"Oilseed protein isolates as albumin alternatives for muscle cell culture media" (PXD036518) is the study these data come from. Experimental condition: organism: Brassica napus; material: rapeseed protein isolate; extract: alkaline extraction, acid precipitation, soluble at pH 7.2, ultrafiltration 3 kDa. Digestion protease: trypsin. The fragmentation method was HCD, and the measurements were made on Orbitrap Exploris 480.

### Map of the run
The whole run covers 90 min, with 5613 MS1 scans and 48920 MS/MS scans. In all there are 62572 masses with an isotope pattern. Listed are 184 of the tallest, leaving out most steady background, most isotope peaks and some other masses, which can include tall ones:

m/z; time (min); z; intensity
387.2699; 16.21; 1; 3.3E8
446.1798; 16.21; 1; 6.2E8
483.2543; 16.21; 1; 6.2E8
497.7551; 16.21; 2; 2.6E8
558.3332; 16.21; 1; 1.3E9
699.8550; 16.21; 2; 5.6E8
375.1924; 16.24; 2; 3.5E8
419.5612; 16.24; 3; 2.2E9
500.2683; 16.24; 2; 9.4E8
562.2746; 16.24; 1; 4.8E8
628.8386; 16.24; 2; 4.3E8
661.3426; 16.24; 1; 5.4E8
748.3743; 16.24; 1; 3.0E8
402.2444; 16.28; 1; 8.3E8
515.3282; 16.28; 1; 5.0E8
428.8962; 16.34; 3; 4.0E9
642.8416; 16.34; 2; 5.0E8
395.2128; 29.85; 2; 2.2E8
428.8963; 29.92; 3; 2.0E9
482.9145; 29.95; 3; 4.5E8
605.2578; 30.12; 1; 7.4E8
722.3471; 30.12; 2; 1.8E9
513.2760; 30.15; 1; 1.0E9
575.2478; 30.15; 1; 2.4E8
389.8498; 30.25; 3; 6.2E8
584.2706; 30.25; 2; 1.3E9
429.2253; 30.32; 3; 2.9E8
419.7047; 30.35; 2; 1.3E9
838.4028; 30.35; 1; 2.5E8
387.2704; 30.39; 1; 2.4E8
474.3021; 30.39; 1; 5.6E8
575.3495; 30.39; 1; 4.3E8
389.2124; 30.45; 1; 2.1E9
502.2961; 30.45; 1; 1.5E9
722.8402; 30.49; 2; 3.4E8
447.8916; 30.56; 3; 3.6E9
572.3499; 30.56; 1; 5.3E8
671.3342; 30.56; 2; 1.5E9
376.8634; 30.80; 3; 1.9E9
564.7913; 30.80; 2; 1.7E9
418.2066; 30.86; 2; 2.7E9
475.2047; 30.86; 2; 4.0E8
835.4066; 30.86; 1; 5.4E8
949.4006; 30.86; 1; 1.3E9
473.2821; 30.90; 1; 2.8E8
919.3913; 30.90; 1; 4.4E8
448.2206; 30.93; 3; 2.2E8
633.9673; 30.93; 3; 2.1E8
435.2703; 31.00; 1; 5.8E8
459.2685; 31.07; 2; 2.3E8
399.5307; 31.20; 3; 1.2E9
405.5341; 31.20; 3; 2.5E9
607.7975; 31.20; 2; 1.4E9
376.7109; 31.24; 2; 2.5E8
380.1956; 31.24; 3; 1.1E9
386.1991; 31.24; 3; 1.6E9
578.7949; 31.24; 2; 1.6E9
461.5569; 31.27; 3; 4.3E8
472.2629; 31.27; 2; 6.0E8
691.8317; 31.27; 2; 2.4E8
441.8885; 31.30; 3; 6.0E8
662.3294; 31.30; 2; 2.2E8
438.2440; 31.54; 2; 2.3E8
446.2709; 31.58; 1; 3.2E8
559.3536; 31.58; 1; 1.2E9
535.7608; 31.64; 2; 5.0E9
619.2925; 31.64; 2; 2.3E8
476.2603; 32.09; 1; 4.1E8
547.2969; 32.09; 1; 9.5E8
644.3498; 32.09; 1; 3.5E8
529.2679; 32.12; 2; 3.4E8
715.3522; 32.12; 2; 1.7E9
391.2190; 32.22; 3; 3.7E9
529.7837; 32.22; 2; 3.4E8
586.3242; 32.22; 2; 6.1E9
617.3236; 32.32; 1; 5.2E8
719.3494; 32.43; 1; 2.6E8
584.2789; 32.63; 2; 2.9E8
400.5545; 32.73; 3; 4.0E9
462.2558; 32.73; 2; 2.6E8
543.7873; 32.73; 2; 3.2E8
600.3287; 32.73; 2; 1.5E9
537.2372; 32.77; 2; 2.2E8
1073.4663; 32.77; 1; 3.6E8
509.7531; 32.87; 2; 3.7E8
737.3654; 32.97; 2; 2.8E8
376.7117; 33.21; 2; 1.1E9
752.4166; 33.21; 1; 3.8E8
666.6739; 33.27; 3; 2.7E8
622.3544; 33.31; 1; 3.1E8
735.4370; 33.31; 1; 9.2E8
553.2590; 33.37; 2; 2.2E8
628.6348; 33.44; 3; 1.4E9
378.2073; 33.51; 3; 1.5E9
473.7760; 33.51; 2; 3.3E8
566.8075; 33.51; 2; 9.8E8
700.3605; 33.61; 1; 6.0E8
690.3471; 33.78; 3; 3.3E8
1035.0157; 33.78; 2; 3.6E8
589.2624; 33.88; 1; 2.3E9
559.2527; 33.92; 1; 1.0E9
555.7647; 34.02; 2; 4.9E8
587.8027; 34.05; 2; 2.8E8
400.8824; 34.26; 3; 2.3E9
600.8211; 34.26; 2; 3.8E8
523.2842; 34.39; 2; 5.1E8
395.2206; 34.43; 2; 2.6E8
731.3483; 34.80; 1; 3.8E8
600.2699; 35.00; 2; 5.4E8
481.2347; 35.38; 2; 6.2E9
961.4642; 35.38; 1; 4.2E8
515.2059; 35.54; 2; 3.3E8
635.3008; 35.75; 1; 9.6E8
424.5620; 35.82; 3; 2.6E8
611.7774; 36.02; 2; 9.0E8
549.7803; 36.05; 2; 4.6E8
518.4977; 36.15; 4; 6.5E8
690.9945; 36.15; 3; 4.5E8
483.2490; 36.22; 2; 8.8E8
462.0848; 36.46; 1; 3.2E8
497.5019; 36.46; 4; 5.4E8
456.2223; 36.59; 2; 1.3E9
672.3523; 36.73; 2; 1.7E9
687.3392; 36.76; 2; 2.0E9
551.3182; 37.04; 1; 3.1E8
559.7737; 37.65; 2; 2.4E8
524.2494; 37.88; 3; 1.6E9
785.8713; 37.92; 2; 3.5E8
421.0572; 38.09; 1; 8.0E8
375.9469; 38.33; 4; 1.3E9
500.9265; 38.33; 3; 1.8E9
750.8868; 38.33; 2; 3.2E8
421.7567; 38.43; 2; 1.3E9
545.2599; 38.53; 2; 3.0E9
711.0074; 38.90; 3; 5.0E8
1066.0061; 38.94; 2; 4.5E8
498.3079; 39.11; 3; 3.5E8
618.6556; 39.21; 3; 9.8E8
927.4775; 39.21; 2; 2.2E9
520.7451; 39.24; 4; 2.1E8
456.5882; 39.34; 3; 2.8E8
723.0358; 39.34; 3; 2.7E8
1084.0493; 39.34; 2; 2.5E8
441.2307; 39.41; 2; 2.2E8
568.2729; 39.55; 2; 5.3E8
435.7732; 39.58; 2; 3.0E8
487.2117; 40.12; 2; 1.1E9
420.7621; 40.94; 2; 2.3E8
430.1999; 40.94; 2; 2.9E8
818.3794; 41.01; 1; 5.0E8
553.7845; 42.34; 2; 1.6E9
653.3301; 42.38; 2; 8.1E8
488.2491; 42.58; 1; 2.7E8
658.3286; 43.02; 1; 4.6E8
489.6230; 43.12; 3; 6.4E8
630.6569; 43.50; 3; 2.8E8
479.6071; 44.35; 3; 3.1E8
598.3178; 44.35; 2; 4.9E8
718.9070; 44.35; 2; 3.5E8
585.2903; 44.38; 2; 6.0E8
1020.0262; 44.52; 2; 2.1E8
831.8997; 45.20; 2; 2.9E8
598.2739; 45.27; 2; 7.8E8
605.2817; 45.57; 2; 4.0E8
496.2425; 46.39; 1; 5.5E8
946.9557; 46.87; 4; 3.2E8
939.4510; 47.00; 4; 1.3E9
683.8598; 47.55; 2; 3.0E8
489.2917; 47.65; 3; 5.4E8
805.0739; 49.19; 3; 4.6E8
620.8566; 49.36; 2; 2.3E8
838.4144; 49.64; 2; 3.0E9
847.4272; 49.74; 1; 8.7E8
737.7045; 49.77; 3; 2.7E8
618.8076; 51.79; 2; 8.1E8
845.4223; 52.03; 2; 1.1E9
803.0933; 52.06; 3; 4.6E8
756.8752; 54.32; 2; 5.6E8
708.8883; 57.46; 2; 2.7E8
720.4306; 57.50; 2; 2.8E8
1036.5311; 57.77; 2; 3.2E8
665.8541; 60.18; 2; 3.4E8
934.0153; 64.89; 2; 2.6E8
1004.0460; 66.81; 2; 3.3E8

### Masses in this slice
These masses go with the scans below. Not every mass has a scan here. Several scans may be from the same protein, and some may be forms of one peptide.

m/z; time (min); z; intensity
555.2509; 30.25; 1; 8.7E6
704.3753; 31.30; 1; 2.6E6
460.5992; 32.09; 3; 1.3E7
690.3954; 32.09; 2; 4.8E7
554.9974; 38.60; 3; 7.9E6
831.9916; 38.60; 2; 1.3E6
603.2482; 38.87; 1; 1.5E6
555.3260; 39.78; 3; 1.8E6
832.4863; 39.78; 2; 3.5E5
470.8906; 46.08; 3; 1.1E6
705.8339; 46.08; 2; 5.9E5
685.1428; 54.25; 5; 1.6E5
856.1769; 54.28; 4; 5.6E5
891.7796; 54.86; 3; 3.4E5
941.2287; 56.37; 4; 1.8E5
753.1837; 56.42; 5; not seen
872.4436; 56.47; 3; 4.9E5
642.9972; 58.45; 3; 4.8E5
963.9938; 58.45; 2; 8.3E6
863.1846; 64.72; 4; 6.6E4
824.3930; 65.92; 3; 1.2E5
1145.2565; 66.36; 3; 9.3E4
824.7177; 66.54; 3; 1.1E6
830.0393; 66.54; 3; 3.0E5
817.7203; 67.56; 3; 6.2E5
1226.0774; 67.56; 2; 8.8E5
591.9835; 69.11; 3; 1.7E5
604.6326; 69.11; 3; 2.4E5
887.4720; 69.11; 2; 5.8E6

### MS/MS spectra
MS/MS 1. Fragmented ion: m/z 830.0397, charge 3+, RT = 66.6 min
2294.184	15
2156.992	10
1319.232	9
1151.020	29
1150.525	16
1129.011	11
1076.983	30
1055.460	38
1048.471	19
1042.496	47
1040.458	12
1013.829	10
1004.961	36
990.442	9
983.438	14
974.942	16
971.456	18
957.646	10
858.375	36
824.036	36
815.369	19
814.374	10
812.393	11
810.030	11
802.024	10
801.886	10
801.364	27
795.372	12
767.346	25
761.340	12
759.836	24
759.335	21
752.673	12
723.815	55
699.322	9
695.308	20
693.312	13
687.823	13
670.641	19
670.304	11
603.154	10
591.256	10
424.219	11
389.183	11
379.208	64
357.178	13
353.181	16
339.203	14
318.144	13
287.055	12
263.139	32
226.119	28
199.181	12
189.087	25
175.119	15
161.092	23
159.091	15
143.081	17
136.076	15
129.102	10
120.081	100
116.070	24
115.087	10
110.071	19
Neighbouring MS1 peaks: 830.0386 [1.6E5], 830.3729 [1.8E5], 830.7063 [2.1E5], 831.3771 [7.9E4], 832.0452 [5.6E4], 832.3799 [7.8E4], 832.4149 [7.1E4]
Best match: STFGSPFNLLTQDAIYSNDFGR, carrying a calcium ion in place of two protons (+37.947 Da) at an undetermined site (0.40); else anything else (0.60)
From: a variant or close relative of hypothetical protein (BnaA01g24560D, A0A078H9R3), if the peptide is right
Assigned peaks: 120.081 is imm(F) | 136.076 is imm(Y) | 161.092 is a2+ | 175.119 is y1+ | 189.087 is b2+ | 318.144 is b3-H2O+ | 379.208 is y3+ | 389.183 is int. FGSP | 591.256 is y5-NH3+ | 695.308 is y6+ | 767.346 is y20+++ | 824.036 is precursor-H2O+++ | 858.375 is y7+ | 971.456 is y8+ | 1004.961 is y17++ | 1042.496 is y9+ | 1048.471 is y18++ | 1076.983 is y19++ | 1150.525 is y20++ | 1151.020 is y20++ 13C

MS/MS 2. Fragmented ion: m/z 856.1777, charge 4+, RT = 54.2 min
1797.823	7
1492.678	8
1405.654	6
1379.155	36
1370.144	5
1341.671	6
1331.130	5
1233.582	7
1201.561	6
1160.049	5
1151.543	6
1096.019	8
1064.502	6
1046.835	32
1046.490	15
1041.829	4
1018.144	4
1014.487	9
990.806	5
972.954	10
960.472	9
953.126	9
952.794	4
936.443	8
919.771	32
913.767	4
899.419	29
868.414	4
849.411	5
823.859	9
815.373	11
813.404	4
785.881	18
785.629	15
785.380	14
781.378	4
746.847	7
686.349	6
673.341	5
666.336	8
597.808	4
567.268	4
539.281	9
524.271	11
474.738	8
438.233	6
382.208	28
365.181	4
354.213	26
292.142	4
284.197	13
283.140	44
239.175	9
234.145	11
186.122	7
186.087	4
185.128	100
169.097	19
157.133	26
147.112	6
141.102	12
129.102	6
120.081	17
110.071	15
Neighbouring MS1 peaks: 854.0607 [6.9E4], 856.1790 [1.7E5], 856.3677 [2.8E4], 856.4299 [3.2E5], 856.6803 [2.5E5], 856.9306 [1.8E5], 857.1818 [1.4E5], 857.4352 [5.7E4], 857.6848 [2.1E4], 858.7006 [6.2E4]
Best match: IAVPANVPGHFQVFFPAHSGFHQSYFTGFSK (0.99)
From: hypothetical protein (BnaA01g24560D, A0A078H9R3)
Assigned peaks: 110.071 is imm(H) | 120.081 is imm(F) | 129.102 is y1-H2O+ | 141.102 is int. PA-CO | 147.112 is y1+ | 157.133 is a2+ | 169.097 is int. PA | 185.128 is b2+ | 186.087 is int. AN | 234.145 is y2+ | 283.140 is int. PAN | 284.197 is b3+ | 292.142 is int. PGH | 382.208 is int. VPAN | 438.233 is y4+ | 539.281 is y5+ | 567.268 is int. PGHFQ | 666.336 is int. PGHFQV | 686.349 is y6+ | 746.847 is y13++ | 785.380 is y28++++ | 785.629 is y28++++ 13C | 785.881 is y28++++ 13C2 | 815.373 is y14++ | 849.411 is y7+ | 868.414 is y22+++ | 899.419 is y16++ | 919.771 is y24+++ | 936.443 is y8+ | 952.794 is y25+++ | 953.126 is y25+++ 13C | 972.954 is y17++ | 990.806 is y26+++ | 1046.490 is y18++ | 1046.835 is y28+++ | 1064.502 is y9+ | 1096.019 is y19++ | 1151.543 is y20-NH3++ | 1160.049 is y20++ | 1201.561 is y10+ | 1233.582 is y21++ | 1370.144 is y24-H2O++ | 1379.155 is y24++ | 1405.654 is y12+ | 1492.678 is y13+ | 1797.823 is y16+

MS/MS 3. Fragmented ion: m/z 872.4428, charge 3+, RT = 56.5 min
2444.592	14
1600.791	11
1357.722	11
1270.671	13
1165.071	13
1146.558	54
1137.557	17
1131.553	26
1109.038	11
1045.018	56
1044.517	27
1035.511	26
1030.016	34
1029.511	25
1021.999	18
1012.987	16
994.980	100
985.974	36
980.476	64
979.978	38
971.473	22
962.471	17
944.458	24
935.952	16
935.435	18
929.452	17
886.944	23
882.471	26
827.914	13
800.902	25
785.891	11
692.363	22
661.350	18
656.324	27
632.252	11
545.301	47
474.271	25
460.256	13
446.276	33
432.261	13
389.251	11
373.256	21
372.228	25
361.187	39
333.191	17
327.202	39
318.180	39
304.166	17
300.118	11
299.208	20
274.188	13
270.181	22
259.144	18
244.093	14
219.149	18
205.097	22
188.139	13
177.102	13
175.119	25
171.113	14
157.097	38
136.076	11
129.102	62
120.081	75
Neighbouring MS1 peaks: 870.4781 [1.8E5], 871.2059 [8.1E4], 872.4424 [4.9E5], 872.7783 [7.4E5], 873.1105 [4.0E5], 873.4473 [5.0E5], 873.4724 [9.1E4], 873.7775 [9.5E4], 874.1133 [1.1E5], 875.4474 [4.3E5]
Best match: no peptide assigned

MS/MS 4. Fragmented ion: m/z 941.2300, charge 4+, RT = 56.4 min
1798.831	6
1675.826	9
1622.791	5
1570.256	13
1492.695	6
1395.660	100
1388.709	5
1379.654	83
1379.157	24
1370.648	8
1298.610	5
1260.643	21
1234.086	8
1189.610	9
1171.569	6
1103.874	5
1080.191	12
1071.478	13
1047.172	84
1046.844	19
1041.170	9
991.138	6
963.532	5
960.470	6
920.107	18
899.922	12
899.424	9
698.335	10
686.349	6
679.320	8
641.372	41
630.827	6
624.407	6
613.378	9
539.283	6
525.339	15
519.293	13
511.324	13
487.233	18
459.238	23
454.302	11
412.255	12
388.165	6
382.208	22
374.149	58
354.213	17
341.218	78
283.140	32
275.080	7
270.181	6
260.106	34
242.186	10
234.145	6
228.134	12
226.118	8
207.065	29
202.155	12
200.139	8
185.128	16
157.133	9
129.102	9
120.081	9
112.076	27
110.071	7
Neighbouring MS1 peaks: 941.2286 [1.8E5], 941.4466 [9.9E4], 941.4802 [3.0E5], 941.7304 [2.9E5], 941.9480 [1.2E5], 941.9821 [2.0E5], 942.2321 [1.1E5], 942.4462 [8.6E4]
Best match: LAK[+27.9949]IAVPANVPGHFQVFFPAHSGFHQSYFTGFSK (0.40); else anything else (0.60)
From: hypothetical protein (BnaA01g24560D, A0A078H9R3), if the peptide is right
Assigned peaks: 110.071 is imm(H) | 120.081 is imm(F) | 129.102 is y1-H2O+ | 157.133 is a2+ | 185.128 is b2+ | 234.145 is y2+ | 283.140 is int. PAN | 341.218 is b3+ | 382.208 is int. VPAN | 412.255 is int. AK[+27.9949]IA | 454.302 is b4+ | 525.339 is b5+ | 539.283 is y5+ | 624.407 is b6+ | 686.349 is y6+ | 899.424 is y16++ | 899.922 is y16++ 13C | 1046.844 is y28+++ | 1370.648 is y24-NH3++ | 1379.157 is y24++ | 1492.695 is y13+

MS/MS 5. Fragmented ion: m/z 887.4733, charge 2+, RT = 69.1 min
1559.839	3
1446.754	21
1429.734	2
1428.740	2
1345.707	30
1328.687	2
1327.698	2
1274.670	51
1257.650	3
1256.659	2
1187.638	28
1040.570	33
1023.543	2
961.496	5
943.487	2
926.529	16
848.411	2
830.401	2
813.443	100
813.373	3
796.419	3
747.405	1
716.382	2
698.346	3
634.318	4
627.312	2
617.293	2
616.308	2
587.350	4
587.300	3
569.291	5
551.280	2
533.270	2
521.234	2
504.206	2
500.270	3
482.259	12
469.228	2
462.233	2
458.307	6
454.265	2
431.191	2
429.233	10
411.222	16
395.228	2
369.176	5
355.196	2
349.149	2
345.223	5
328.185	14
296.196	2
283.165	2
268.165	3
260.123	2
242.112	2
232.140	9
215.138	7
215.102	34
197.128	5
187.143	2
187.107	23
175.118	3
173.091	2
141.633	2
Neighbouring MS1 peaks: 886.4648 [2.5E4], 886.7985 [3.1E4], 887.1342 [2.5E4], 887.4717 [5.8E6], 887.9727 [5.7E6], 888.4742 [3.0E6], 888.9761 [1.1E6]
Best match: DVLTASFNIPEELLGR (0.99)
From: hypothetical protein (BnaA01g24560D, A0A078H9R3)
Assigned peaks: 173.091 is int. TA | 175.118 is y1+ | 187.107 is a2+ | 187.143 is int. LT-CO | 197.128 is int. LT-H2O | 215.102 is b2+ | 215.138 is int. LT | 232.140 is y2+ | 242.112 is int. TAS-H2O | 260.123 is int. TAS | 328.185 is b3+ | 345.223 is y3+ | 349.149 is int. SFN | 411.222 is b4-H2O+ | 429.233 is b4+ | 458.307 is y4+ | 462.233 is int. SFNI | 469.228 is int. IPEE | 482.259 is b5-H2O+ | 500.270 is b5+ | 569.291 is b6-H2O+ | 587.300 is b6+ | 587.350 is y5+ | 796.419 is y7-NH3+ | 813.443 is y7+ | 830.401 is b8-H2O+ | 848.411 is b8+ | 926.529 is y8+ | 943.487 is b9-H2O+ | 961.496 is b9+ | 1023.543 is y9-NH3+ | 1040.570 is y9+ | 1187.638 is y10+ | 1256.659 is y11-H2O+ | 1257.650 is y11-NH3+ | 1274.670 is y11+ | 1327.698 is y12-H2O+ | 1328.687 is y12-NH3+ | 1345.707 is y12+ | 1428.740 is y13-H2O+ | 1429.734 is y13-H2O+ 13C | 1446.754 is y13+ | 1559.839 is y14+

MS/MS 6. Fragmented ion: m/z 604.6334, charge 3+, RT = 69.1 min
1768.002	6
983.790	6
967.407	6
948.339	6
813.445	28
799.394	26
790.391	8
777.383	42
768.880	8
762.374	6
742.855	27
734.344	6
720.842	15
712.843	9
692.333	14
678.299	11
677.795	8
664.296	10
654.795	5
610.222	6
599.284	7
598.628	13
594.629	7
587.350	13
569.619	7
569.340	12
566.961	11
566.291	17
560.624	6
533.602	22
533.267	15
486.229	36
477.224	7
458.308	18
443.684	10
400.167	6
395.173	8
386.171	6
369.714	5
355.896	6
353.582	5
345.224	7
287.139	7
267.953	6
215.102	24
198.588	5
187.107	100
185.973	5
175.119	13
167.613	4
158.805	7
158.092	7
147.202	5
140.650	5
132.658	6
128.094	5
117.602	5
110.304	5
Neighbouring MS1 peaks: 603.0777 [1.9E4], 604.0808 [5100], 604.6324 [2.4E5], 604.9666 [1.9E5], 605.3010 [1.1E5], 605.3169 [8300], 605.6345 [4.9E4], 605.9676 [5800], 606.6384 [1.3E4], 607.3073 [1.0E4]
Best match: DVLTASFNIPEELLGR, carrying a calcium ion in place of two protons (+37.947 Da) at an undetermined site (0.40); else anything else (0.60)
From: hypothetical protein (BnaA01g24560D, A0A078H9R3), if the peptide is right
Assigned peaks: 158.092 is y1-NH3+ | 175.119 is y1+ | 187.107 is a2+ | 215.102 is b2+ | 345.224 is y3+ | 458.308 is y4+ | 533.267 is y14+++ | 533.602 is y14+++ 13C | 566.291 is y15+++ | 569.340 is y5-H2O+ | 587.350 is y5+ | 598.628 is precursor-H2O+++ | 692.333 is y12++ | 734.344 is y13-NH3++ | 742.855 is y13++ | 790.391 is y14-H2O++ | 799.394 is y14++

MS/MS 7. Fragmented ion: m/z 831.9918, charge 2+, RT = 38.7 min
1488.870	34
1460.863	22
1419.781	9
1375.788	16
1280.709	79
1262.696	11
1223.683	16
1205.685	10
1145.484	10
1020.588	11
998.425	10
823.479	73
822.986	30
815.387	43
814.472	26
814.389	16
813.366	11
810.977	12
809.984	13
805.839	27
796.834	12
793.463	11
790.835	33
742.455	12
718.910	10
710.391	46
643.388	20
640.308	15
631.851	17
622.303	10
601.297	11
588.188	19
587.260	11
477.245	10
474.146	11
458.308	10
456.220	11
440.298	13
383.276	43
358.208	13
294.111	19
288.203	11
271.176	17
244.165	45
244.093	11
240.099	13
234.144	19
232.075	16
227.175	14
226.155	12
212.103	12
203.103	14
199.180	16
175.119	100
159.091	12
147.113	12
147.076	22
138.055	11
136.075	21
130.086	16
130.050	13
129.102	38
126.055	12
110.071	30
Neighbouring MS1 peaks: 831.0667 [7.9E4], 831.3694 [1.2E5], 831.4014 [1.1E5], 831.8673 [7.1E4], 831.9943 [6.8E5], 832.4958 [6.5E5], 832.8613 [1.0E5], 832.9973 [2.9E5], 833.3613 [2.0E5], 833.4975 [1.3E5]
Best match: LIRGPQQQVGQGIIR (0.99)
From: hypothetical protein (BnaA01g24560D, A0A078H9R3)
Assigned peaks: 175.119 is y1+ | 199.180 is a2+ | 227.175 is b2+ | 271.176 is y2-NH3+ | 288.203 is y2+ | 383.276 is b3+ | 440.298 is b4+ | 458.308 is y4+ | 631.851 is b12++ | 643.388 is y6+ | 710.391 is y13-NH3++ | 718.910 is y13++ | 742.455 is y7+ | 793.463 is b7+ | 822.986 is precursor-H2O++ | 823.479 is precursor-NH3++ | 1020.588 is b9+ | 1205.685 is b11+ | 1223.683 is y11+ | 1262.696 is b12+ | 1280.709 is y12+ | 1375.788 is b13+ | 1419.781 is y13-NH3+ | 1460.863 is a14+ | 1488.870 is b14+

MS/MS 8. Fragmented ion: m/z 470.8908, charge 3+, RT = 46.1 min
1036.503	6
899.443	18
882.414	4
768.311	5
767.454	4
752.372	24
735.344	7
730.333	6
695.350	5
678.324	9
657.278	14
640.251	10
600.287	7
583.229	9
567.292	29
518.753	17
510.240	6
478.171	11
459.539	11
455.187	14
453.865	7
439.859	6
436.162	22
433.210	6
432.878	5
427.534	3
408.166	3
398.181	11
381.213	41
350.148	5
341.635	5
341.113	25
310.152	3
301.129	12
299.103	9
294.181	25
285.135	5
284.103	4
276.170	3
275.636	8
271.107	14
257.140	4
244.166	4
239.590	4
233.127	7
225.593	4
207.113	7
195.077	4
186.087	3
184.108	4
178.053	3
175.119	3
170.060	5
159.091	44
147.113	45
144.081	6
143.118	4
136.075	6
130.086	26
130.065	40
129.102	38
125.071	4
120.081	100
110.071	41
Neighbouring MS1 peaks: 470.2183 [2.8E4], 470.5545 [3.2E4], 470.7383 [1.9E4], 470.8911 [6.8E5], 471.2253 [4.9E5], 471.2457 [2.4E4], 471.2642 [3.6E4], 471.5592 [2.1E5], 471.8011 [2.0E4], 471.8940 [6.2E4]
Best match: NPYHFGQWSFK (0.99)
From: hypothetical protein (BnaA01g24560D, A0A078H9R3)
Assigned peaks: 110.071 is imm(H) | 120.081 is imm(F) | 129.102 is y1-H2O+ | 130.086 is y1-NH3+ | 136.075 is imm(Y) | 147.113 is y1+ | 159.091 is imm(W) | 184.108 is a2+ | 186.087 is int. GQ | 195.077 is b2-NH3+ | 257.140 is int. HF-CO | 275.636 is y4-NH3++ | 276.170 is y2-H2O+ | 285.135 is int. HF | 294.181 is y2+ | 301.129 is int. YH | 350.148 is b6-NH3++ | 381.213 is y3+ | 398.181 is int. PYH | 432.878 is y10+++ | 433.210 is y10+++ 13C | 510.240 is y8-NH3++ | 518.753 is y8++ | 567.292 is y4+ | 600.287 is y9++ | 678.324 is y5-NH3+ | 695.350 is y5+ | 730.333 is int. PYHFGQ | 735.344 is y6-NH3+ | 752.372 is y6+ | 882.414 is y7-NH3+ | 899.443 is y7+ | 1036.503 is y8+

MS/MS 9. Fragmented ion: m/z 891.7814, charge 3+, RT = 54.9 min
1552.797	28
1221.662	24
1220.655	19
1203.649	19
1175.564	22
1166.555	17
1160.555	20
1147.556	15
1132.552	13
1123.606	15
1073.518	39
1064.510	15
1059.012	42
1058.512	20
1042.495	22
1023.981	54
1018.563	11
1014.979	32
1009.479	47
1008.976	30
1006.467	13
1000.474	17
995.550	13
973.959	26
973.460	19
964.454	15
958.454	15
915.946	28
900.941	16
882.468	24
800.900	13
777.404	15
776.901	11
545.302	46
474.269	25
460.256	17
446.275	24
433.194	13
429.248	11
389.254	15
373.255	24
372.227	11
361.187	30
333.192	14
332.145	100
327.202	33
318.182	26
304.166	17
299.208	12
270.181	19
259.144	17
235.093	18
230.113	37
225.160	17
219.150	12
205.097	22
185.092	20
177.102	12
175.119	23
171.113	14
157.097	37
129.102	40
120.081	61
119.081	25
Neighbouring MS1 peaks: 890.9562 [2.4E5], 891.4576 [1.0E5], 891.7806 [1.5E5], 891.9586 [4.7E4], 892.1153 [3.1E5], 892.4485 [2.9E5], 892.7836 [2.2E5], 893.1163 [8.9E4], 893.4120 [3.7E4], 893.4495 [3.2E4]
Best match: unassigned

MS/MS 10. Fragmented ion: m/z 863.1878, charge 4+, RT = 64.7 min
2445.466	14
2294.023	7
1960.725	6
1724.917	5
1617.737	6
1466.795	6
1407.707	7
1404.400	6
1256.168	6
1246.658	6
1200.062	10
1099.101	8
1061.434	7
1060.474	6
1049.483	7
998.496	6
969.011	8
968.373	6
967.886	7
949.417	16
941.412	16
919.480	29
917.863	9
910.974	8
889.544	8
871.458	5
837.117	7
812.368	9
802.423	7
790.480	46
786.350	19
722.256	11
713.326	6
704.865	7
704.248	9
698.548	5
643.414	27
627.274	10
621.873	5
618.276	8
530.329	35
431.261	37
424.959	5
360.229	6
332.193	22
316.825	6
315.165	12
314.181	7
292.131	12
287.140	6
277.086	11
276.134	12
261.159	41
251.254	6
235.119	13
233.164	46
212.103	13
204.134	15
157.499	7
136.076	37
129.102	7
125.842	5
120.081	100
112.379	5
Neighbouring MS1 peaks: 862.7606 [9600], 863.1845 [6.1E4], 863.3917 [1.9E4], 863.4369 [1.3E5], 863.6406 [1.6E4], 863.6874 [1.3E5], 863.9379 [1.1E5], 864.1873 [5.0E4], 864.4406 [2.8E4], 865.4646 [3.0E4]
Best match: FLFQEM[+15.9949]EPNTFLVPHHLDADYVFLVVQGK (0.99)
From: hypothetical protein (BnaA01g24560D, A0A078H9R3)
Assigned peaks: 120.081 is imm(F) | 129.102 is y1-H2O+ | 136.076 is imm(Y) | 204.134 is y2+ | 212.103 is int. PN | 233.164 is a2+ | 235.119 is int. PH | 261.159 is b2+ | 276.134 is int. FQ | 277.086 is int. EM[+15.9949] | 314.181 is y3-H2O+ | 315.165 is y3-NH3+ | 332.193 is y3+ | 360.229 is int. FLV | 431.261 is y4+ | 530.329 is y5+ | 643.414 is y6+ | 790.480 is y7+ | 802.423 is y14++ | 812.368 is b6+ | 837.117 is y22+++ | 889.544 is y8+ | 910.974 is y16-NH3++ | 919.480 is y16++ | 941.412 is b7+ | 969.011 is y17++ | 1099.101 is y19++ | 1246.658 is y22-NH3++ | 1466.795 is y13+

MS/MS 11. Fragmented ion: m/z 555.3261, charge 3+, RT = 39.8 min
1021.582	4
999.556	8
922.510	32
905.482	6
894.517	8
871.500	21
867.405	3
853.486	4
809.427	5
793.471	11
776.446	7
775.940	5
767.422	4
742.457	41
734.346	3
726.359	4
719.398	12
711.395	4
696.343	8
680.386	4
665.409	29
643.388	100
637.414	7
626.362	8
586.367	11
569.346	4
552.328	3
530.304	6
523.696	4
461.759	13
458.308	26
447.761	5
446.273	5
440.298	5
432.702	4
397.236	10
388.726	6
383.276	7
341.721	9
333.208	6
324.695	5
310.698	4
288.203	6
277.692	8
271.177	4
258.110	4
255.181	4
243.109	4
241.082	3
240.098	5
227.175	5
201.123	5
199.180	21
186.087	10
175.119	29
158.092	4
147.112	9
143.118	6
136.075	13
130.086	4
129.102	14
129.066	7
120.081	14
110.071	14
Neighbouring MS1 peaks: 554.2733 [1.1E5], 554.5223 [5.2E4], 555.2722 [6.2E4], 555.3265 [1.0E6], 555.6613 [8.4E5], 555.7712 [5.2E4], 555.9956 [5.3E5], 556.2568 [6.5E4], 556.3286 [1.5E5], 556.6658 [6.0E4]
Best match: LIRGPQQEVGQGIIR (0.99)
From: hypothetical protein (BnaA01g24560D, A0A078H9R3) (or a close relative)
Assigned peaks: 158.092 is y1-NH3+ | 175.119 is y1+ | 186.087 is int. GQ | 199.180 is a2+ | 227.175 is b2+ | 240.098 is int. QE-H2O | 243.109 is int. GQG | 258.110 is int. QE | 271.177 is y2-NH3+ | 288.203 is y2+ | 324.695 is b6-NH3++ | 333.208 is b6++ | 383.276 is b3+ | 388.726 is b7-NH3++ | 397.236 is b7++ | 440.298 is b4+ | 458.308 is y4+ | 461.759 is b8++ | 569.346 is y5-NH3+ | 586.367 is y5+ | 626.362 is y6-NH3+ | 637.414 is a6+ | 643.388 is y6+ | 665.409 is b6+ | 719.398 is y13++ | 742.457 is y7+ | 767.422 is y14-NH3++ | 775.940 is y14++ | 776.446 is b7-NH3+ | 793.471 is b7+ | 853.486 is y8-H2O+ | 871.500 is y8+ | 894.517 is a8+ | 905.482 is b8-NH3+ | 922.510 is b8+ | 999.556 is y9+ | 1021.582 is b9+

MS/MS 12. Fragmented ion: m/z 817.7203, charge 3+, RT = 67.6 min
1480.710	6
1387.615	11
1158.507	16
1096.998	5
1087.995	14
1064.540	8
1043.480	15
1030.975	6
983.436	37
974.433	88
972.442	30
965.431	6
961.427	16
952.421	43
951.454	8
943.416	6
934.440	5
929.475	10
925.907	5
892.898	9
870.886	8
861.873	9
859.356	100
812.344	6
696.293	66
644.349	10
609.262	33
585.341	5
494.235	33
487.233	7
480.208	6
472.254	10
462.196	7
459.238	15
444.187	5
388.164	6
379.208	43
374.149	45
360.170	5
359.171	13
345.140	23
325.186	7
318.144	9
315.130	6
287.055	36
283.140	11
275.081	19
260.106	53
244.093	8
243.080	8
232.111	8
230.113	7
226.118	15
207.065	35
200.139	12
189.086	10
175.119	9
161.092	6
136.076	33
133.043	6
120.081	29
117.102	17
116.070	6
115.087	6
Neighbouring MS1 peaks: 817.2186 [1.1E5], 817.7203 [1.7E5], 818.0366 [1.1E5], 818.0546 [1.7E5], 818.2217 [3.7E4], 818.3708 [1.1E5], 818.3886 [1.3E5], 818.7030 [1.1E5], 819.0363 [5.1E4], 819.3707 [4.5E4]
Best match: STFGSPFNLLTQDAIYSN[+0.9840]N[+0.9840]FGR (0.99)
From: a variant or close relative of hypothetical protein (BnaA01g24560D, A0A078H9R3)
Assigned peaks: 120.081 is imm(F) | 136.076 is imm(Y) | 161.092 is a2+ | 175.119 is y1+ | 189.086 is b2+ | 230.113 is int. TQ | 244.093 is int. QD | 315.130 is int. QDA | 318.144 is b3-H2O+ | 345.140 is int. TQD | 359.171 is int. PFN | 379.208 is y3+ | 462.196 is b5-H2O+ | 472.254 is int. PFNL | 480.208 is b5+ | 494.235 is y4+ | 585.341 is int. PFNLL | 609.262 is y5+ | 696.293 is y6+ | 859.356 is y7+ | 951.454 is b9+ | 972.442 is y8+ | 1043.480 is y9+ | 1064.540 is b10+ | 1158.507 is y10+ | 1387.615 is y12+

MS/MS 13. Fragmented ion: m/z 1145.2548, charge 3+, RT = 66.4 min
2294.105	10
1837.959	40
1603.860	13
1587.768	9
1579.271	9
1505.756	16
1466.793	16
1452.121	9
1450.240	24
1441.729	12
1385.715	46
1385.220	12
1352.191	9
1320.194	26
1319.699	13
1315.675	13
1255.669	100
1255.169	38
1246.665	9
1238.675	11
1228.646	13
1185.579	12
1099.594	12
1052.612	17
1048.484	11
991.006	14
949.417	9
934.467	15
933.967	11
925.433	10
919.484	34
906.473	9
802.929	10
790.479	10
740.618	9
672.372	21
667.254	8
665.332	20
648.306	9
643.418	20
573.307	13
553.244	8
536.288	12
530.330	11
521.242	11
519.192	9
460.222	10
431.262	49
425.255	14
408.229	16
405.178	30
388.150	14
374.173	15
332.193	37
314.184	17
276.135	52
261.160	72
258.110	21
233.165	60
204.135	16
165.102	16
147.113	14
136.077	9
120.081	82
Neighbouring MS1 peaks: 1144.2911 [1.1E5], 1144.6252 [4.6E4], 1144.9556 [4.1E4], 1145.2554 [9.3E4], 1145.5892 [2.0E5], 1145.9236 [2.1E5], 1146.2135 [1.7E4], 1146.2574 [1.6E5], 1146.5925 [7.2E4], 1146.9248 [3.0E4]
Compared with scan 10, the neutral mass is about 15.98 Da lighter. Recurring here: scan 10's y2+, y3+, y4+, y5+, y6+, y7+, y13+ and y16++.
Best match: FLFQEMEPNTFLVPHHLDADYVFLVVQGK (0.90)
From: hypothetical protein (BnaA01g24560D, A0A078H9R3)
Assigned peaks: 120.081 is imm(F) | 136.077 is imm(Y) | 147.113 is y1+ | 204.135 is y2+ | 233.165 is a2+ | 258.110 is int. QE | 261.160 is b2+ | 276.135 is int. FQ | 314.184 is y3-H2O+ | 332.193 is y3+ | 405.178 is int. FQE | 408.229 is b3+ | 431.262 is y4+ | 460.222 is int. PNTF | 530.330 is y5+ | 536.288 is b4+ | 573.307 is int. PNTFL | 643.418 is y6+ | 648.306 is b5-NH3+ | 665.332 is b5+ | 672.372 is int. PNTFLV | 790.479 is y7+ | 919.484 is y16++ | 1052.612 is y9+ | 1238.675 is y11+ | 1246.665 is y22-NH3++ | 1255.169 is y22++ | 1255.669 is y22++ 13C | 1319.699 is y23++ | 1320.194 is y23++ 13C | 1385.220 is y24++ | 1466.793 is y13+ | 1603.860 is y14+ | 1837.959 is y16+

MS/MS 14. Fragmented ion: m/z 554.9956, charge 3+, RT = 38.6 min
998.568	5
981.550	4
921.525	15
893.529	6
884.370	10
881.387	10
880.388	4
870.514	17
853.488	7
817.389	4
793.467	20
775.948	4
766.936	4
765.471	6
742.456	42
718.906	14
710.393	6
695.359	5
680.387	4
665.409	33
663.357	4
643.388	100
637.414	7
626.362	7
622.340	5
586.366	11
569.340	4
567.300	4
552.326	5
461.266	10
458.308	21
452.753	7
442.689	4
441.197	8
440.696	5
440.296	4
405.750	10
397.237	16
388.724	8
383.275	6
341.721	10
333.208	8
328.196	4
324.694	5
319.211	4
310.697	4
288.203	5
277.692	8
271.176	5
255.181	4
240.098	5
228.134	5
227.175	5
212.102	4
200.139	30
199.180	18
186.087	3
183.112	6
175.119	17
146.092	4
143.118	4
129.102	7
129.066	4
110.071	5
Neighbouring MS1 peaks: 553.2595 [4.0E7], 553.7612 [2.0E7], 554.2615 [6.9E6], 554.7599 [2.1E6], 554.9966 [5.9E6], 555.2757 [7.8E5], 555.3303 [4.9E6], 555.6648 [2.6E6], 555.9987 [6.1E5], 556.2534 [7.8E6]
Same neutral mass as scan 7, at another charge and at about the same time. Recurring here: scan 7's b4+, b7+, y1+, y2+, y4+, y6+, y7+ and y13++.
Best match: LIRGPQQQVGQGIIR (0.99)
From: hypothetical protein (BnaA01g24560D, A0A078H9R3)
Assigned peaks: 175.119 is y1+ | 186.087 is int. GQ | 199.180 is a2+ | 200.139 is int. QV-CO | 227.175 is b2+ | 228.134 is int. QV | 271.176 is y2-NH3+ | 288.203 is y2+ | 324.694 is b6-NH3++ | 333.208 is b6++ | 383.275 is b3+ | 388.724 is b7-NH3++ | 397.237 is b7++ | 440.296 is b4+ | 452.753 is b8-NH3++ | 458.308 is y4+ | 461.266 is b8++ | 569.340 is y5-NH3+ | 586.366 is y5+ | 626.362 is y6-NH3+ | 637.414 is a6+ | 643.388 is y6+ | 665.409 is b6+ | 710.393 is y13-NH3++ | 718.906 is y13++ | 742.456 is y7+ | 765.471 is a7+ | 766.936 is y14-NH3++ | 793.467 is b7+ | 853.488 is y8-NH3+ | 870.514 is y8+ | 893.529 is a8+ | 921.525 is b8+ | 981.550 is y9-NH3+ | 998.568 is y9+

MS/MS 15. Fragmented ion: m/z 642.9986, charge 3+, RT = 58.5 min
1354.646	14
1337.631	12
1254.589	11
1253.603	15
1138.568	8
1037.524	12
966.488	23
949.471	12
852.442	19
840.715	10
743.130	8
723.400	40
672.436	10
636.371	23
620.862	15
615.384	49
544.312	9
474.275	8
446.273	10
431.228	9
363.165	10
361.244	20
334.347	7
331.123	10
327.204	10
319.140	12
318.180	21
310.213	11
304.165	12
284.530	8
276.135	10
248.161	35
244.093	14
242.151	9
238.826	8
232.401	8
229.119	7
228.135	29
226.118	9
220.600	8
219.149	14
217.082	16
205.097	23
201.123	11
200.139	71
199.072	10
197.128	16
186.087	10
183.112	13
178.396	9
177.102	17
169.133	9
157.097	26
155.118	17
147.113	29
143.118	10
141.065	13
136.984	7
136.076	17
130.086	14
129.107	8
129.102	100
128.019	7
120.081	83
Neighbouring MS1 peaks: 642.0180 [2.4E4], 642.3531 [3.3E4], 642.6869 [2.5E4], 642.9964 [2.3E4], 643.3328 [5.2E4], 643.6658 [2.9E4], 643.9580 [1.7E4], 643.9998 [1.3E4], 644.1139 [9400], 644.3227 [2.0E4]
Best match: GVIGFVTDTANESFQITK (0.99)
From: hypothetical protein (BnaA01g24560D, A0A078H9R3)
Assigned peaks: 120.081 is imm(F) | 129.102 is a2+ | 130.086 is y1-NH3+ | 147.113 is y1+ | 157.097 is b2+ | 177.102 is int. GF-CO | 183.112 is int. VT-H2O | 186.087 is int. AN | 199.072 is int. TD-H2O | 201.123 is int. VT | 205.097 is int. GF | 217.082 is int. TD | 242.151 is int. QI | 244.093 is int. NE | 248.161 is y2+ | 276.135 is int. FQ | 304.165 is int. GFV | 318.180 is int. IGF | 327.204 is b4+ | 331.123 is int. NES | 361.244 is y3+ | 363.165 is int. SFQ | 446.273 is a5+ | 474.275 is b5+ | 636.371 is y5+ | 723.400 is y6+ | 852.442 is y7+ | 966.488 is y8+ | 1037.524 is y9+ | 1138.568 is y10+ | 1253.603 is y11+ | 1337.631 is y12-NH3+ | 1354.646 is y12+

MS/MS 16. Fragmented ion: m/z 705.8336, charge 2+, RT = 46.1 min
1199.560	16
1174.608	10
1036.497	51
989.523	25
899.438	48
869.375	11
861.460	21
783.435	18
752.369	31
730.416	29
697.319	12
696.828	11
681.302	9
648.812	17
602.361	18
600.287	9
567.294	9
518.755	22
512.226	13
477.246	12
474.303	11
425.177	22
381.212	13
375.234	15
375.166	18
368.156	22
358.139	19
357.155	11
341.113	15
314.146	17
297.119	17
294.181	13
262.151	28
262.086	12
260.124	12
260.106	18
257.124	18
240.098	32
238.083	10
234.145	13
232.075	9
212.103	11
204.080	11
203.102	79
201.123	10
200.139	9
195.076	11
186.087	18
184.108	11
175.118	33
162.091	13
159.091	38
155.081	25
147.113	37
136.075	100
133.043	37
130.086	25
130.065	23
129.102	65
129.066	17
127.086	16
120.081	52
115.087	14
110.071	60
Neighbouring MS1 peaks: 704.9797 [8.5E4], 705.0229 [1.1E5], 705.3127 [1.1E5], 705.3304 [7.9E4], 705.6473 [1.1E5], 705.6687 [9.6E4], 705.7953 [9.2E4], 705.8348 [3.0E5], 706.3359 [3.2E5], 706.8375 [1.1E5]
The same neutral mass as scan 8, in a different charge state and at about the same time. Shared peaks include that scan's y2+, y3+, y4+, y6+, y7+, y8+, y8++ and y9++.
Best match: NPYHFGQWSFK (0.99)
From: hypothetical protein (BnaA01g24560D, A0A078H9R3)
Assigned peaks: 110.071 is imm(H) | 120.081 is imm(F) | 129.102 is y1-H2O+ | 130.086 is y1-NH3+ | 136.075 is imm(Y) | 147.113 is y1+ | 159.091 is imm(W) | 184.108 is a2+ | 186.087 is int. GQ | 195.076 is b2-NH3+ | 212.103 is b2+ | 294.181 is y2+ | 357.155 is b3-H2O+ | 358.139 is b3-NH3+ | 375.166 is b3+ | 381.212 is y3+ | 512.226 is b4+ | 518.755 is y8++ | 567.294 is y4+ | 600.287 is y9++ | 648.812 is y10++ | 696.828 is precursor-H2O++ | 697.319 is precursor-NH3++ | 752.369 is y6+ | 899.438 is y7+ | 1036.497 is y8+ | 1199.560 is y9+

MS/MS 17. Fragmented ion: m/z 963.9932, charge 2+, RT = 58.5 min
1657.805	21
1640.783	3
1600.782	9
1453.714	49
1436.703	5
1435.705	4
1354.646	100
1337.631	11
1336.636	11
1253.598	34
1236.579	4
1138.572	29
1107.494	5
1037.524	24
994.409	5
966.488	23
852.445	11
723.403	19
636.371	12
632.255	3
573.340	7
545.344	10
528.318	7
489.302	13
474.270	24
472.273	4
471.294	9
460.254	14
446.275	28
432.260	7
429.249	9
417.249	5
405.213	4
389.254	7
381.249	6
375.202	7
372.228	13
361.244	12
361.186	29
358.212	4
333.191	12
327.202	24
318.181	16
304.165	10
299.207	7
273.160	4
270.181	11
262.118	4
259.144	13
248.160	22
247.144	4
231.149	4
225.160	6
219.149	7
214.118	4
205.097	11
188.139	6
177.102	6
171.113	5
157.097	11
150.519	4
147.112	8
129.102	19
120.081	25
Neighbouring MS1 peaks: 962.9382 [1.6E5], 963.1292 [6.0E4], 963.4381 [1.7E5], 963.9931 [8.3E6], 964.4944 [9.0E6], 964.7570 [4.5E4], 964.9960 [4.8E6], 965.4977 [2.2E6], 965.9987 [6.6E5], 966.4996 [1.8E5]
The same neutral mass as scan 15, at another charge and at about the same time. Shared peaks include scan 15's y5+, y6+, y7+, y8+, y9+, y10+, y11+ and y12+.
Best match: GVIGFVTDTANESFQITK (0.99)
From: hypothetical protein (BnaA01g24560D, A0A078H9R3)
Assigned peaks: 120.081 is imm(F) | 129.102 is a2+ | 147.112 is y1+ | 157.097 is b2+ | 171.113 is int. IG | 177.102 is int. GF-CO | 205.097 is int. GF | 219.149 is int. FV-CO | 247.144 is int. FV | 248.160 is y2+ | 270.181 is b3+ | 299.207 is a4+ | 304.165 is int. GFV | 318.181 is int. IGF | 327.202 is b4+ | 361.244 is y3+ | 405.213 is int. GFVT | 417.249 is int. VIGF | 446.275 is a5+ | 471.294 is y4-H2O+ | 472.273 is y4-NH3+ | 474.270 is b5+ | 489.302 is y4+ | 545.344 is a6+ | 573.340 is b6+ | 636.371 is y5+ | 723.403 is y6+ | 852.445 is y7+ | 966.488 is y8+ | 1037.524 is y9+ | 1138.572 is y10+ | 1236.579 is y11-NH3+ | 1253.598 is y11+ | 1336.636 is y12-H2O+ | 1337.631 is y12-NH3+ | 1354.646 is y12+ | 1435.705 is y13-H2O+ | 1436.703 is y13-H2O+ 13C | 1453.714 is y13+ | 1600.782 is y14+ | 1640.783 is y15-NH3+ | 1657.805 is y15+

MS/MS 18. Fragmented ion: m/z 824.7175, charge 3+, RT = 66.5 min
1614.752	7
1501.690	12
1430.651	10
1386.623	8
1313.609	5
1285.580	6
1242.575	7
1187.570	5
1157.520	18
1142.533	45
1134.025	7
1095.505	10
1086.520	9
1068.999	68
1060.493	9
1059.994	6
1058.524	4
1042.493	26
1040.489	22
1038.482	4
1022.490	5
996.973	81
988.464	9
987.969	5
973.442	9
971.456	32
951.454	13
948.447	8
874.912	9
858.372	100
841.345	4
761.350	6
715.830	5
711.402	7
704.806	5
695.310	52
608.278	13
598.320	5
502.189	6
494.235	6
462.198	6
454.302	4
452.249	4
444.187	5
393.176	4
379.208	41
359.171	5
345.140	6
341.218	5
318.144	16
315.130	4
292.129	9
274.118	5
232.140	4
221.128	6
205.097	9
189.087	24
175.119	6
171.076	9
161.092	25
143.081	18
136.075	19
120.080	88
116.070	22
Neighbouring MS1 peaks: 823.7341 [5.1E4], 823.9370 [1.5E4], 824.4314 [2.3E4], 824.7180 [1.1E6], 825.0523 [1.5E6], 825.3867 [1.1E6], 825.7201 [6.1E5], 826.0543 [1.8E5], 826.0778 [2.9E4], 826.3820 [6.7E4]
Best match: no reliable match

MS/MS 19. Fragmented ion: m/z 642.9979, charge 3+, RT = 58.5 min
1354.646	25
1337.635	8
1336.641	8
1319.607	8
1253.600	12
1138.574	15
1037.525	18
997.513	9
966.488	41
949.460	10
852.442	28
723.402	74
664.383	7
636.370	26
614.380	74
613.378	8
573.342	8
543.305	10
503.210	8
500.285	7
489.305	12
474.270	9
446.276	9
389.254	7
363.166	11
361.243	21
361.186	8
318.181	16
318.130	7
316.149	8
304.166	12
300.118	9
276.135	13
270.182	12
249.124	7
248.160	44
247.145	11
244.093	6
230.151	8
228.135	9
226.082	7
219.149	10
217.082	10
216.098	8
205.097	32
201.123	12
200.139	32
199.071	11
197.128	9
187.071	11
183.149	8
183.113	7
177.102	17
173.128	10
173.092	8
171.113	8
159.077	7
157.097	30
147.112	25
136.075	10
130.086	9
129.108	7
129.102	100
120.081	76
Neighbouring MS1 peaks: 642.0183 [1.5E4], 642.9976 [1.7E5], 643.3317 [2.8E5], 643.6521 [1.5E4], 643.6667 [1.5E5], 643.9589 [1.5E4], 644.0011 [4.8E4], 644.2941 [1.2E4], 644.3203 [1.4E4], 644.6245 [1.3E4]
The same neutral mass as scan 17, in a different charge state and at about the same time. Shared peaks include that scan's y5+, y6+, y7+, y8+, y9+, y10+, y11+ and y12+.
Best match: GVIGFVTDTANESFQITK (0.99)
From: hypothetical protein (BnaA01g24560D, A0A078H9R3)
Assigned peaks: 120.081 is imm(F) | 129.102 is a2+ | 130.086 is y1-NH3+ | 147.112 is y1+ | 157.097 is b2+ | 171.113 is int. IG | 173.092 is int. TA | 173.128 is int. VT-CO | 177.102 is int. GF-CO | 183.113 is int. VT-H2O | 199.071 is int. TD-H2O | 201.123 is int. VT | 205.097 is int. GF | 216.098 is int. NE-CO | 217.082 is int. TD | 219.149 is int. FV-CO | 226.082 is int. NE-H2O | 230.151 is y2-H2O+ | 244.093 is int. NE | 247.145 is int. FV | 248.160 is y2+ | 270.182 is b3+ | 276.135 is int. FQ | 300.118 is int. TDT-H2O | 304.166 is int. GFV | 316.149 is int. VTD | 318.130 is int. TDT | 318.181 is int. IGF | 361.243 is y3+ | 363.166 is int. SFQ | 446.276 is a5+ | 474.270 is b5+ | 489.305 is y4+ | 573.342 is b6+ | 636.370 is y5+ | 723.402 is y6+ | 852.442 is y7+ | 949.460 is y8-NH3+ | 966.488 is y8+ | 1037.525 is y9+ | 1138.574 is y10+ | 1253.600 is y11+ | 1336.641 is y12-H2O+ | 1337.635 is y12-H2O+ 13C | 1354.646 is y12+

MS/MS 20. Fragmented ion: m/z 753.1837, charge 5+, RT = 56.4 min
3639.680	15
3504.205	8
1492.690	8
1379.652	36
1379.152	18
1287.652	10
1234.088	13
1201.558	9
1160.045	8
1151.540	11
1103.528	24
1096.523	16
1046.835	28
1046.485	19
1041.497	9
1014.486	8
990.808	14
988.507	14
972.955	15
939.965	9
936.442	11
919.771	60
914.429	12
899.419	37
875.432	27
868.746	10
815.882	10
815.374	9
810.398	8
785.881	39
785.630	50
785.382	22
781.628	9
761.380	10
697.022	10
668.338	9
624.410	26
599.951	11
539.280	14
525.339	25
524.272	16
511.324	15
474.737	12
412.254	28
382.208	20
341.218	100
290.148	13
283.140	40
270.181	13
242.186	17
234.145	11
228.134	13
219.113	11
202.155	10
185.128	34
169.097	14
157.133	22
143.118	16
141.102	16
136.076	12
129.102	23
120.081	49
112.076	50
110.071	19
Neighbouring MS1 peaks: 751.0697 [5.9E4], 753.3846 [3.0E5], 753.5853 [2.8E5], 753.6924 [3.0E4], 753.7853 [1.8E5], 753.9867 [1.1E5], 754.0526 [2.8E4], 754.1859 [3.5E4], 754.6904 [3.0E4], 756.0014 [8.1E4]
Against scan 2, this peptide measures about 340.20 Da heavier. Shared peaks include scan 2's y16++, y17++, y18++, y20++, y24++, y24+++, y26+++ and y28+++. Shifted by that mass: that scan's b3+ to 624.410 (b6+ here).
Best match: LAK[+27.9949]IAVPANVPGHFQVFFPAHSGFHQSYFTGFSK (0.90)
From: hypothetical protein (BnaA01g24560D, A0A078H9R3)
Assigned peaks: 110.071 is imm(H) | 120.081 is imm(F) | 129.102 is y1-H2O+ | 136.076 is imm(Y) | 141.102 is int. PA-CO | 157.133 is a2+ | 169.097 is int. PA | 185.128 is b2+ | 228.134 is int. AK[+27.9949] | 234.145 is y2+ | 242.186 is int. K[+27.9949]I-CO | 270.181 is int. K[+27.9949]I | 283.140 is int. PAN | 341.218 is b3+ | 382.208 is int. VPAN | 412.254 is int. AK[+27.9949]IA | 525.339 is b5+ | 539.280 is y5+ | 599.951 is y16+++ | 624.410 is b6+ | 668.338 is y6-H2O+ | 815.374 is y14++ | 815.882 is y14++ 13C | 899.419 is y16++ | 919.771 is y24+++ | 936.442 is y8+ | 972.955 is y17++ | 990.808 is y26+++ | 1014.486 is y27+++ | 1046.485 is y18++ | 1046.835 is y28+++ | 1103.528 is y30+++ | 1151.540 is y20-NH3++ | 1160.045 is y20++ | 1201.558 is y10+ | 1379.152 is y24++ | 1379.652 is y24++ 13C | 1492.690 is y13+

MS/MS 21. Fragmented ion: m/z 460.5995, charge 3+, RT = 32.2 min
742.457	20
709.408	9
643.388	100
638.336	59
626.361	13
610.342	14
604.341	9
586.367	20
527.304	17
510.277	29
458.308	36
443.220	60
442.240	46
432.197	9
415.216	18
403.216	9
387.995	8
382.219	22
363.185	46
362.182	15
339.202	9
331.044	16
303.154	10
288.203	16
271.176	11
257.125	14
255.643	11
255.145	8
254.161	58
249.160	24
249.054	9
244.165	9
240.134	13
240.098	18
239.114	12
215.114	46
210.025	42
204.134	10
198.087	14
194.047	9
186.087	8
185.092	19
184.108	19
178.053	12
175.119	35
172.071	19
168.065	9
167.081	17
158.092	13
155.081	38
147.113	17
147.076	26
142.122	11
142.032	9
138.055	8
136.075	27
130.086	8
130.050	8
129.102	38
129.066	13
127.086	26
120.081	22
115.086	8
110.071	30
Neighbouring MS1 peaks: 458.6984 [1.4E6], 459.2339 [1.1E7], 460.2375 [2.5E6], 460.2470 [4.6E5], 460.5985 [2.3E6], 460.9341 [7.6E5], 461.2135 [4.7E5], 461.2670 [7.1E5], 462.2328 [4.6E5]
Best match: RPQQQVGQGIIR (0.99)
From: a variant or close relative of hypothetical protein (BnaA01g24560D, A0A078H9R3)
Assigned peaks: 158.092 is y1-NH3+ | 175.119 is y1+ | 254.161 is b2+ | 255.643 is b4++ | 271.176 is y2-NH3+ | 288.203 is y2+ | 382.219 is b3+ | 458.308 is y4+ | 510.277 is b4+ | 586.367 is y5+ | 610.342 is a5+ | 626.361 is y6-NH3+ | 638.336 is b5+ | 643.388 is y6+ | 742.457 is y7+

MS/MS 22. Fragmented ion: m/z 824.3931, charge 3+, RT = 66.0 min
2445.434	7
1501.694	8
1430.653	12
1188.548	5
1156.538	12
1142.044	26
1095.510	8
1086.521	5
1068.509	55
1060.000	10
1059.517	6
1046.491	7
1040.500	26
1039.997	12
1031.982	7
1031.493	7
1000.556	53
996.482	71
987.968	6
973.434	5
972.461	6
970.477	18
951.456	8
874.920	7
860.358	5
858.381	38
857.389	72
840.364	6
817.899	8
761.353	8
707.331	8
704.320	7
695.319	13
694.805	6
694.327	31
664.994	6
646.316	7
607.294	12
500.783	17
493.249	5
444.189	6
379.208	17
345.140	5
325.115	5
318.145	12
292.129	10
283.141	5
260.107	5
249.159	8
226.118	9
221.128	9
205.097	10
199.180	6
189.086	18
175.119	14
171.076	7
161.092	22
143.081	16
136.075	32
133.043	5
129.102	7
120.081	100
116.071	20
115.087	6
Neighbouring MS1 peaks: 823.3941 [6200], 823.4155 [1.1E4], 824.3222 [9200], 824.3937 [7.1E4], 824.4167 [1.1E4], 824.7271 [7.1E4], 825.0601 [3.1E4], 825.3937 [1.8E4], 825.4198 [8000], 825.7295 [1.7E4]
Best match: no peptide assigned

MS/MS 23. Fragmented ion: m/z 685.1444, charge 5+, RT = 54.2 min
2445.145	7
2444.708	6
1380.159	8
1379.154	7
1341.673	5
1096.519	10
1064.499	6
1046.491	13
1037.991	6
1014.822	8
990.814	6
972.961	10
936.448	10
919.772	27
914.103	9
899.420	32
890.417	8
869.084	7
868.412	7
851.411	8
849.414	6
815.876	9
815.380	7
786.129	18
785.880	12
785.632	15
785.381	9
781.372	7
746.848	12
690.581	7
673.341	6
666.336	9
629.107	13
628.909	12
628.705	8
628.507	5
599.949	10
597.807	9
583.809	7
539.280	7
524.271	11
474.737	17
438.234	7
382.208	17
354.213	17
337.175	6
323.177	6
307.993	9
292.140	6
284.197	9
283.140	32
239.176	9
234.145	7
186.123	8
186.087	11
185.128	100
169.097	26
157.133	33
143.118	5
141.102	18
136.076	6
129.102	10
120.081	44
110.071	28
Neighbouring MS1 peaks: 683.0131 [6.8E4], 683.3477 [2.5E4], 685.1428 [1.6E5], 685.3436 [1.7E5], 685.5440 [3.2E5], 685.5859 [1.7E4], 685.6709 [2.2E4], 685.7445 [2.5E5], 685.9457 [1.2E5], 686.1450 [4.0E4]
The same neutral mass as scan 2, at another charge and at about the same time. Shared peaks include scan 2's y14++, y16++, y17++, y18++, y22+++, y24++, y24+++ and y26+++.
Best match: IAVPANVPGHFQVFFPAHSGFHQSYFTGFSK (0.99)
From: hypothetical protein (BnaA01g24560D, A0A078H9R3)
Assigned peaks: 110.071 is imm(H) | 120.081 is imm(F) | 129.102 is y1-H2O+ | 136.076 is imm(Y) | 141.102 is int. PA-CO | 157.133 is a2+ | 169.097 is int. PA | 185.128 is b2+ | 186.087 is int. AN | 234.145 is y2+ | 283.140 is int. PAN | 284.197 is b3+ | 292.140 is int. PGH | 382.208 is int. VPAN | 438.234 is y4+ | 539.280 is y5+ | 599.949 is y16+++ | 628.507 is y28^5 | 628.705 is y28^5 13C | 628.909 is y28^5 13C2 | 629.107 is y28^5 13C3 | 666.336 is int. PGHFQV | 746.848 is y13++ | 815.380 is y14++ | 815.876 is y14++ 13C | 849.414 is y7+ | 868.412 is y22+++ | 890.417 is y16-H2O++ | 899.420 is y16++ | 919.772 is y24+++ | 936.448 is y8+ | 972.961 is y17++ | 990.814 is y26+++ | 1046.491 is y18++ | 1064.499 is y9+ | 1379.154 is y24++

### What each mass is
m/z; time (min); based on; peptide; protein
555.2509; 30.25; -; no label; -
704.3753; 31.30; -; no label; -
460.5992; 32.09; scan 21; RPQQQVGQGIIR; a variant or close relative of hypothetical protein (A0A078H9R3)
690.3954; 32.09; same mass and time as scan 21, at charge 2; RPQQQVGQGIIR; a variant or close relative of hypothetical protein (A0A078H9R3)
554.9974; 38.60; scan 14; LIRGPQQQVGQGIIR; hypothetical protein (A0A078H9R3)
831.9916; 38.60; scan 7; LIRGPQQQVGQGIIR; hypothetical protein (A0A078H9R3)
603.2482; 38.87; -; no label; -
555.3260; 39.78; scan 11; LIRGPQQEVGQGIIR; hypothetical protein (A0A078H9R3) (or a close relative)
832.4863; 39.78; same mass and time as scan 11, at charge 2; LIRGPQQEVGQGIIR; hypothetical protein (A0A078H9R3) (or a close relative)
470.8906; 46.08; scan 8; NPYHFGQWSFK; hypothetical protein (A0A078H9R3)
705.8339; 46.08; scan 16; NPYHFGQWSFK; hypothetical protein (A0A078H9R3)
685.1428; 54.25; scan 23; IAVPANVPGHFQVFFPAHSGFHQSYFTGFSK; hypothetical protein (A0A078H9R3)
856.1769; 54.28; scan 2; IAVPANVPGHFQVFFPAHSGFHQSYFTGFSK; hypothetical protein (A0A078H9R3)
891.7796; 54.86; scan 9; no label; -
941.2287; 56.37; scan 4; LAK[+27.9949]IAVPANVPGHFQVFFPAHSGFHQSYFTGFSK (only a guess); hypothetical protein (A0A078H9R3), if the peptide is right
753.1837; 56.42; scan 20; LAK[+27.9949]IAVPANVPGHFQVFFPAHSGFHQSYFTGFSK; hypothetical protein (A0A078H9R3)
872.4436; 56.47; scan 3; no label; -
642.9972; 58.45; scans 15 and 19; GVIGFVTDTANESFQITK; hypothetical protein (A0A078H9R3)
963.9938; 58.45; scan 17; GVIGFVTDTANESFQITK; hypothetical protein (A0A078H9R3)
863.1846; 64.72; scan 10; FLFQEM[+15.9949]EPNTFLVPHHLDADYVFLVVQGK; hypothetical protein (A0A078H9R3)
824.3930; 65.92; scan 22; no label; -
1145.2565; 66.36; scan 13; FLFQEMEPNTFLVPHHLDADYVFLVVQGK; hypothetical protein (A0A078H9R3)
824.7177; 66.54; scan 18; no label; -
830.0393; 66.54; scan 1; STFGSPFNLLTQDAIYSNDFGR with a calcium ion in place of two protons (+37.947 Da) (unlocalised) (only a guess); a variant or close relative of hypothetical protein (A0A078H9R3), if the peptide is right
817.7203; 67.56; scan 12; STFGSPFNLLTQDAIYSN[+0.9840]N[+0.9840]FGR; a variant or close relative of hypothetical protein (A0A078H9R3)
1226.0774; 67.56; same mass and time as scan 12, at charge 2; STFGSPFNLLTQDAIYSN[+0.9840]N[+0.9840]FGR; a variant or close relative of hypothetical protein (A0A078H9R3)
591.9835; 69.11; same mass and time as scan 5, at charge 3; DVLTASFNIPEELLGR; hypothetical protein (A0A078H9R3)
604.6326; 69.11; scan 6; DVLTASFNIPEELLGR plus a calcium ion in place of two protons (+37.947 Da), site not determined (only a guess); hypothetical protein (A0A078H9R3), if the peptide is right
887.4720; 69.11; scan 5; DVLTASFNIPEELLGR; hypothetical protein (A0A078H9R3)

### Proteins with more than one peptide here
- Scans 2, 5, 7, 8, 10, 11, 12, 13, 14, 15, 16, 17, 19, 20, 21 and 23: 10 peptides of hypothetical protein (BnaA01g24560D, A0A078H9R3) or of its close relatives. Scans 1, 4 and 6 may belong here too.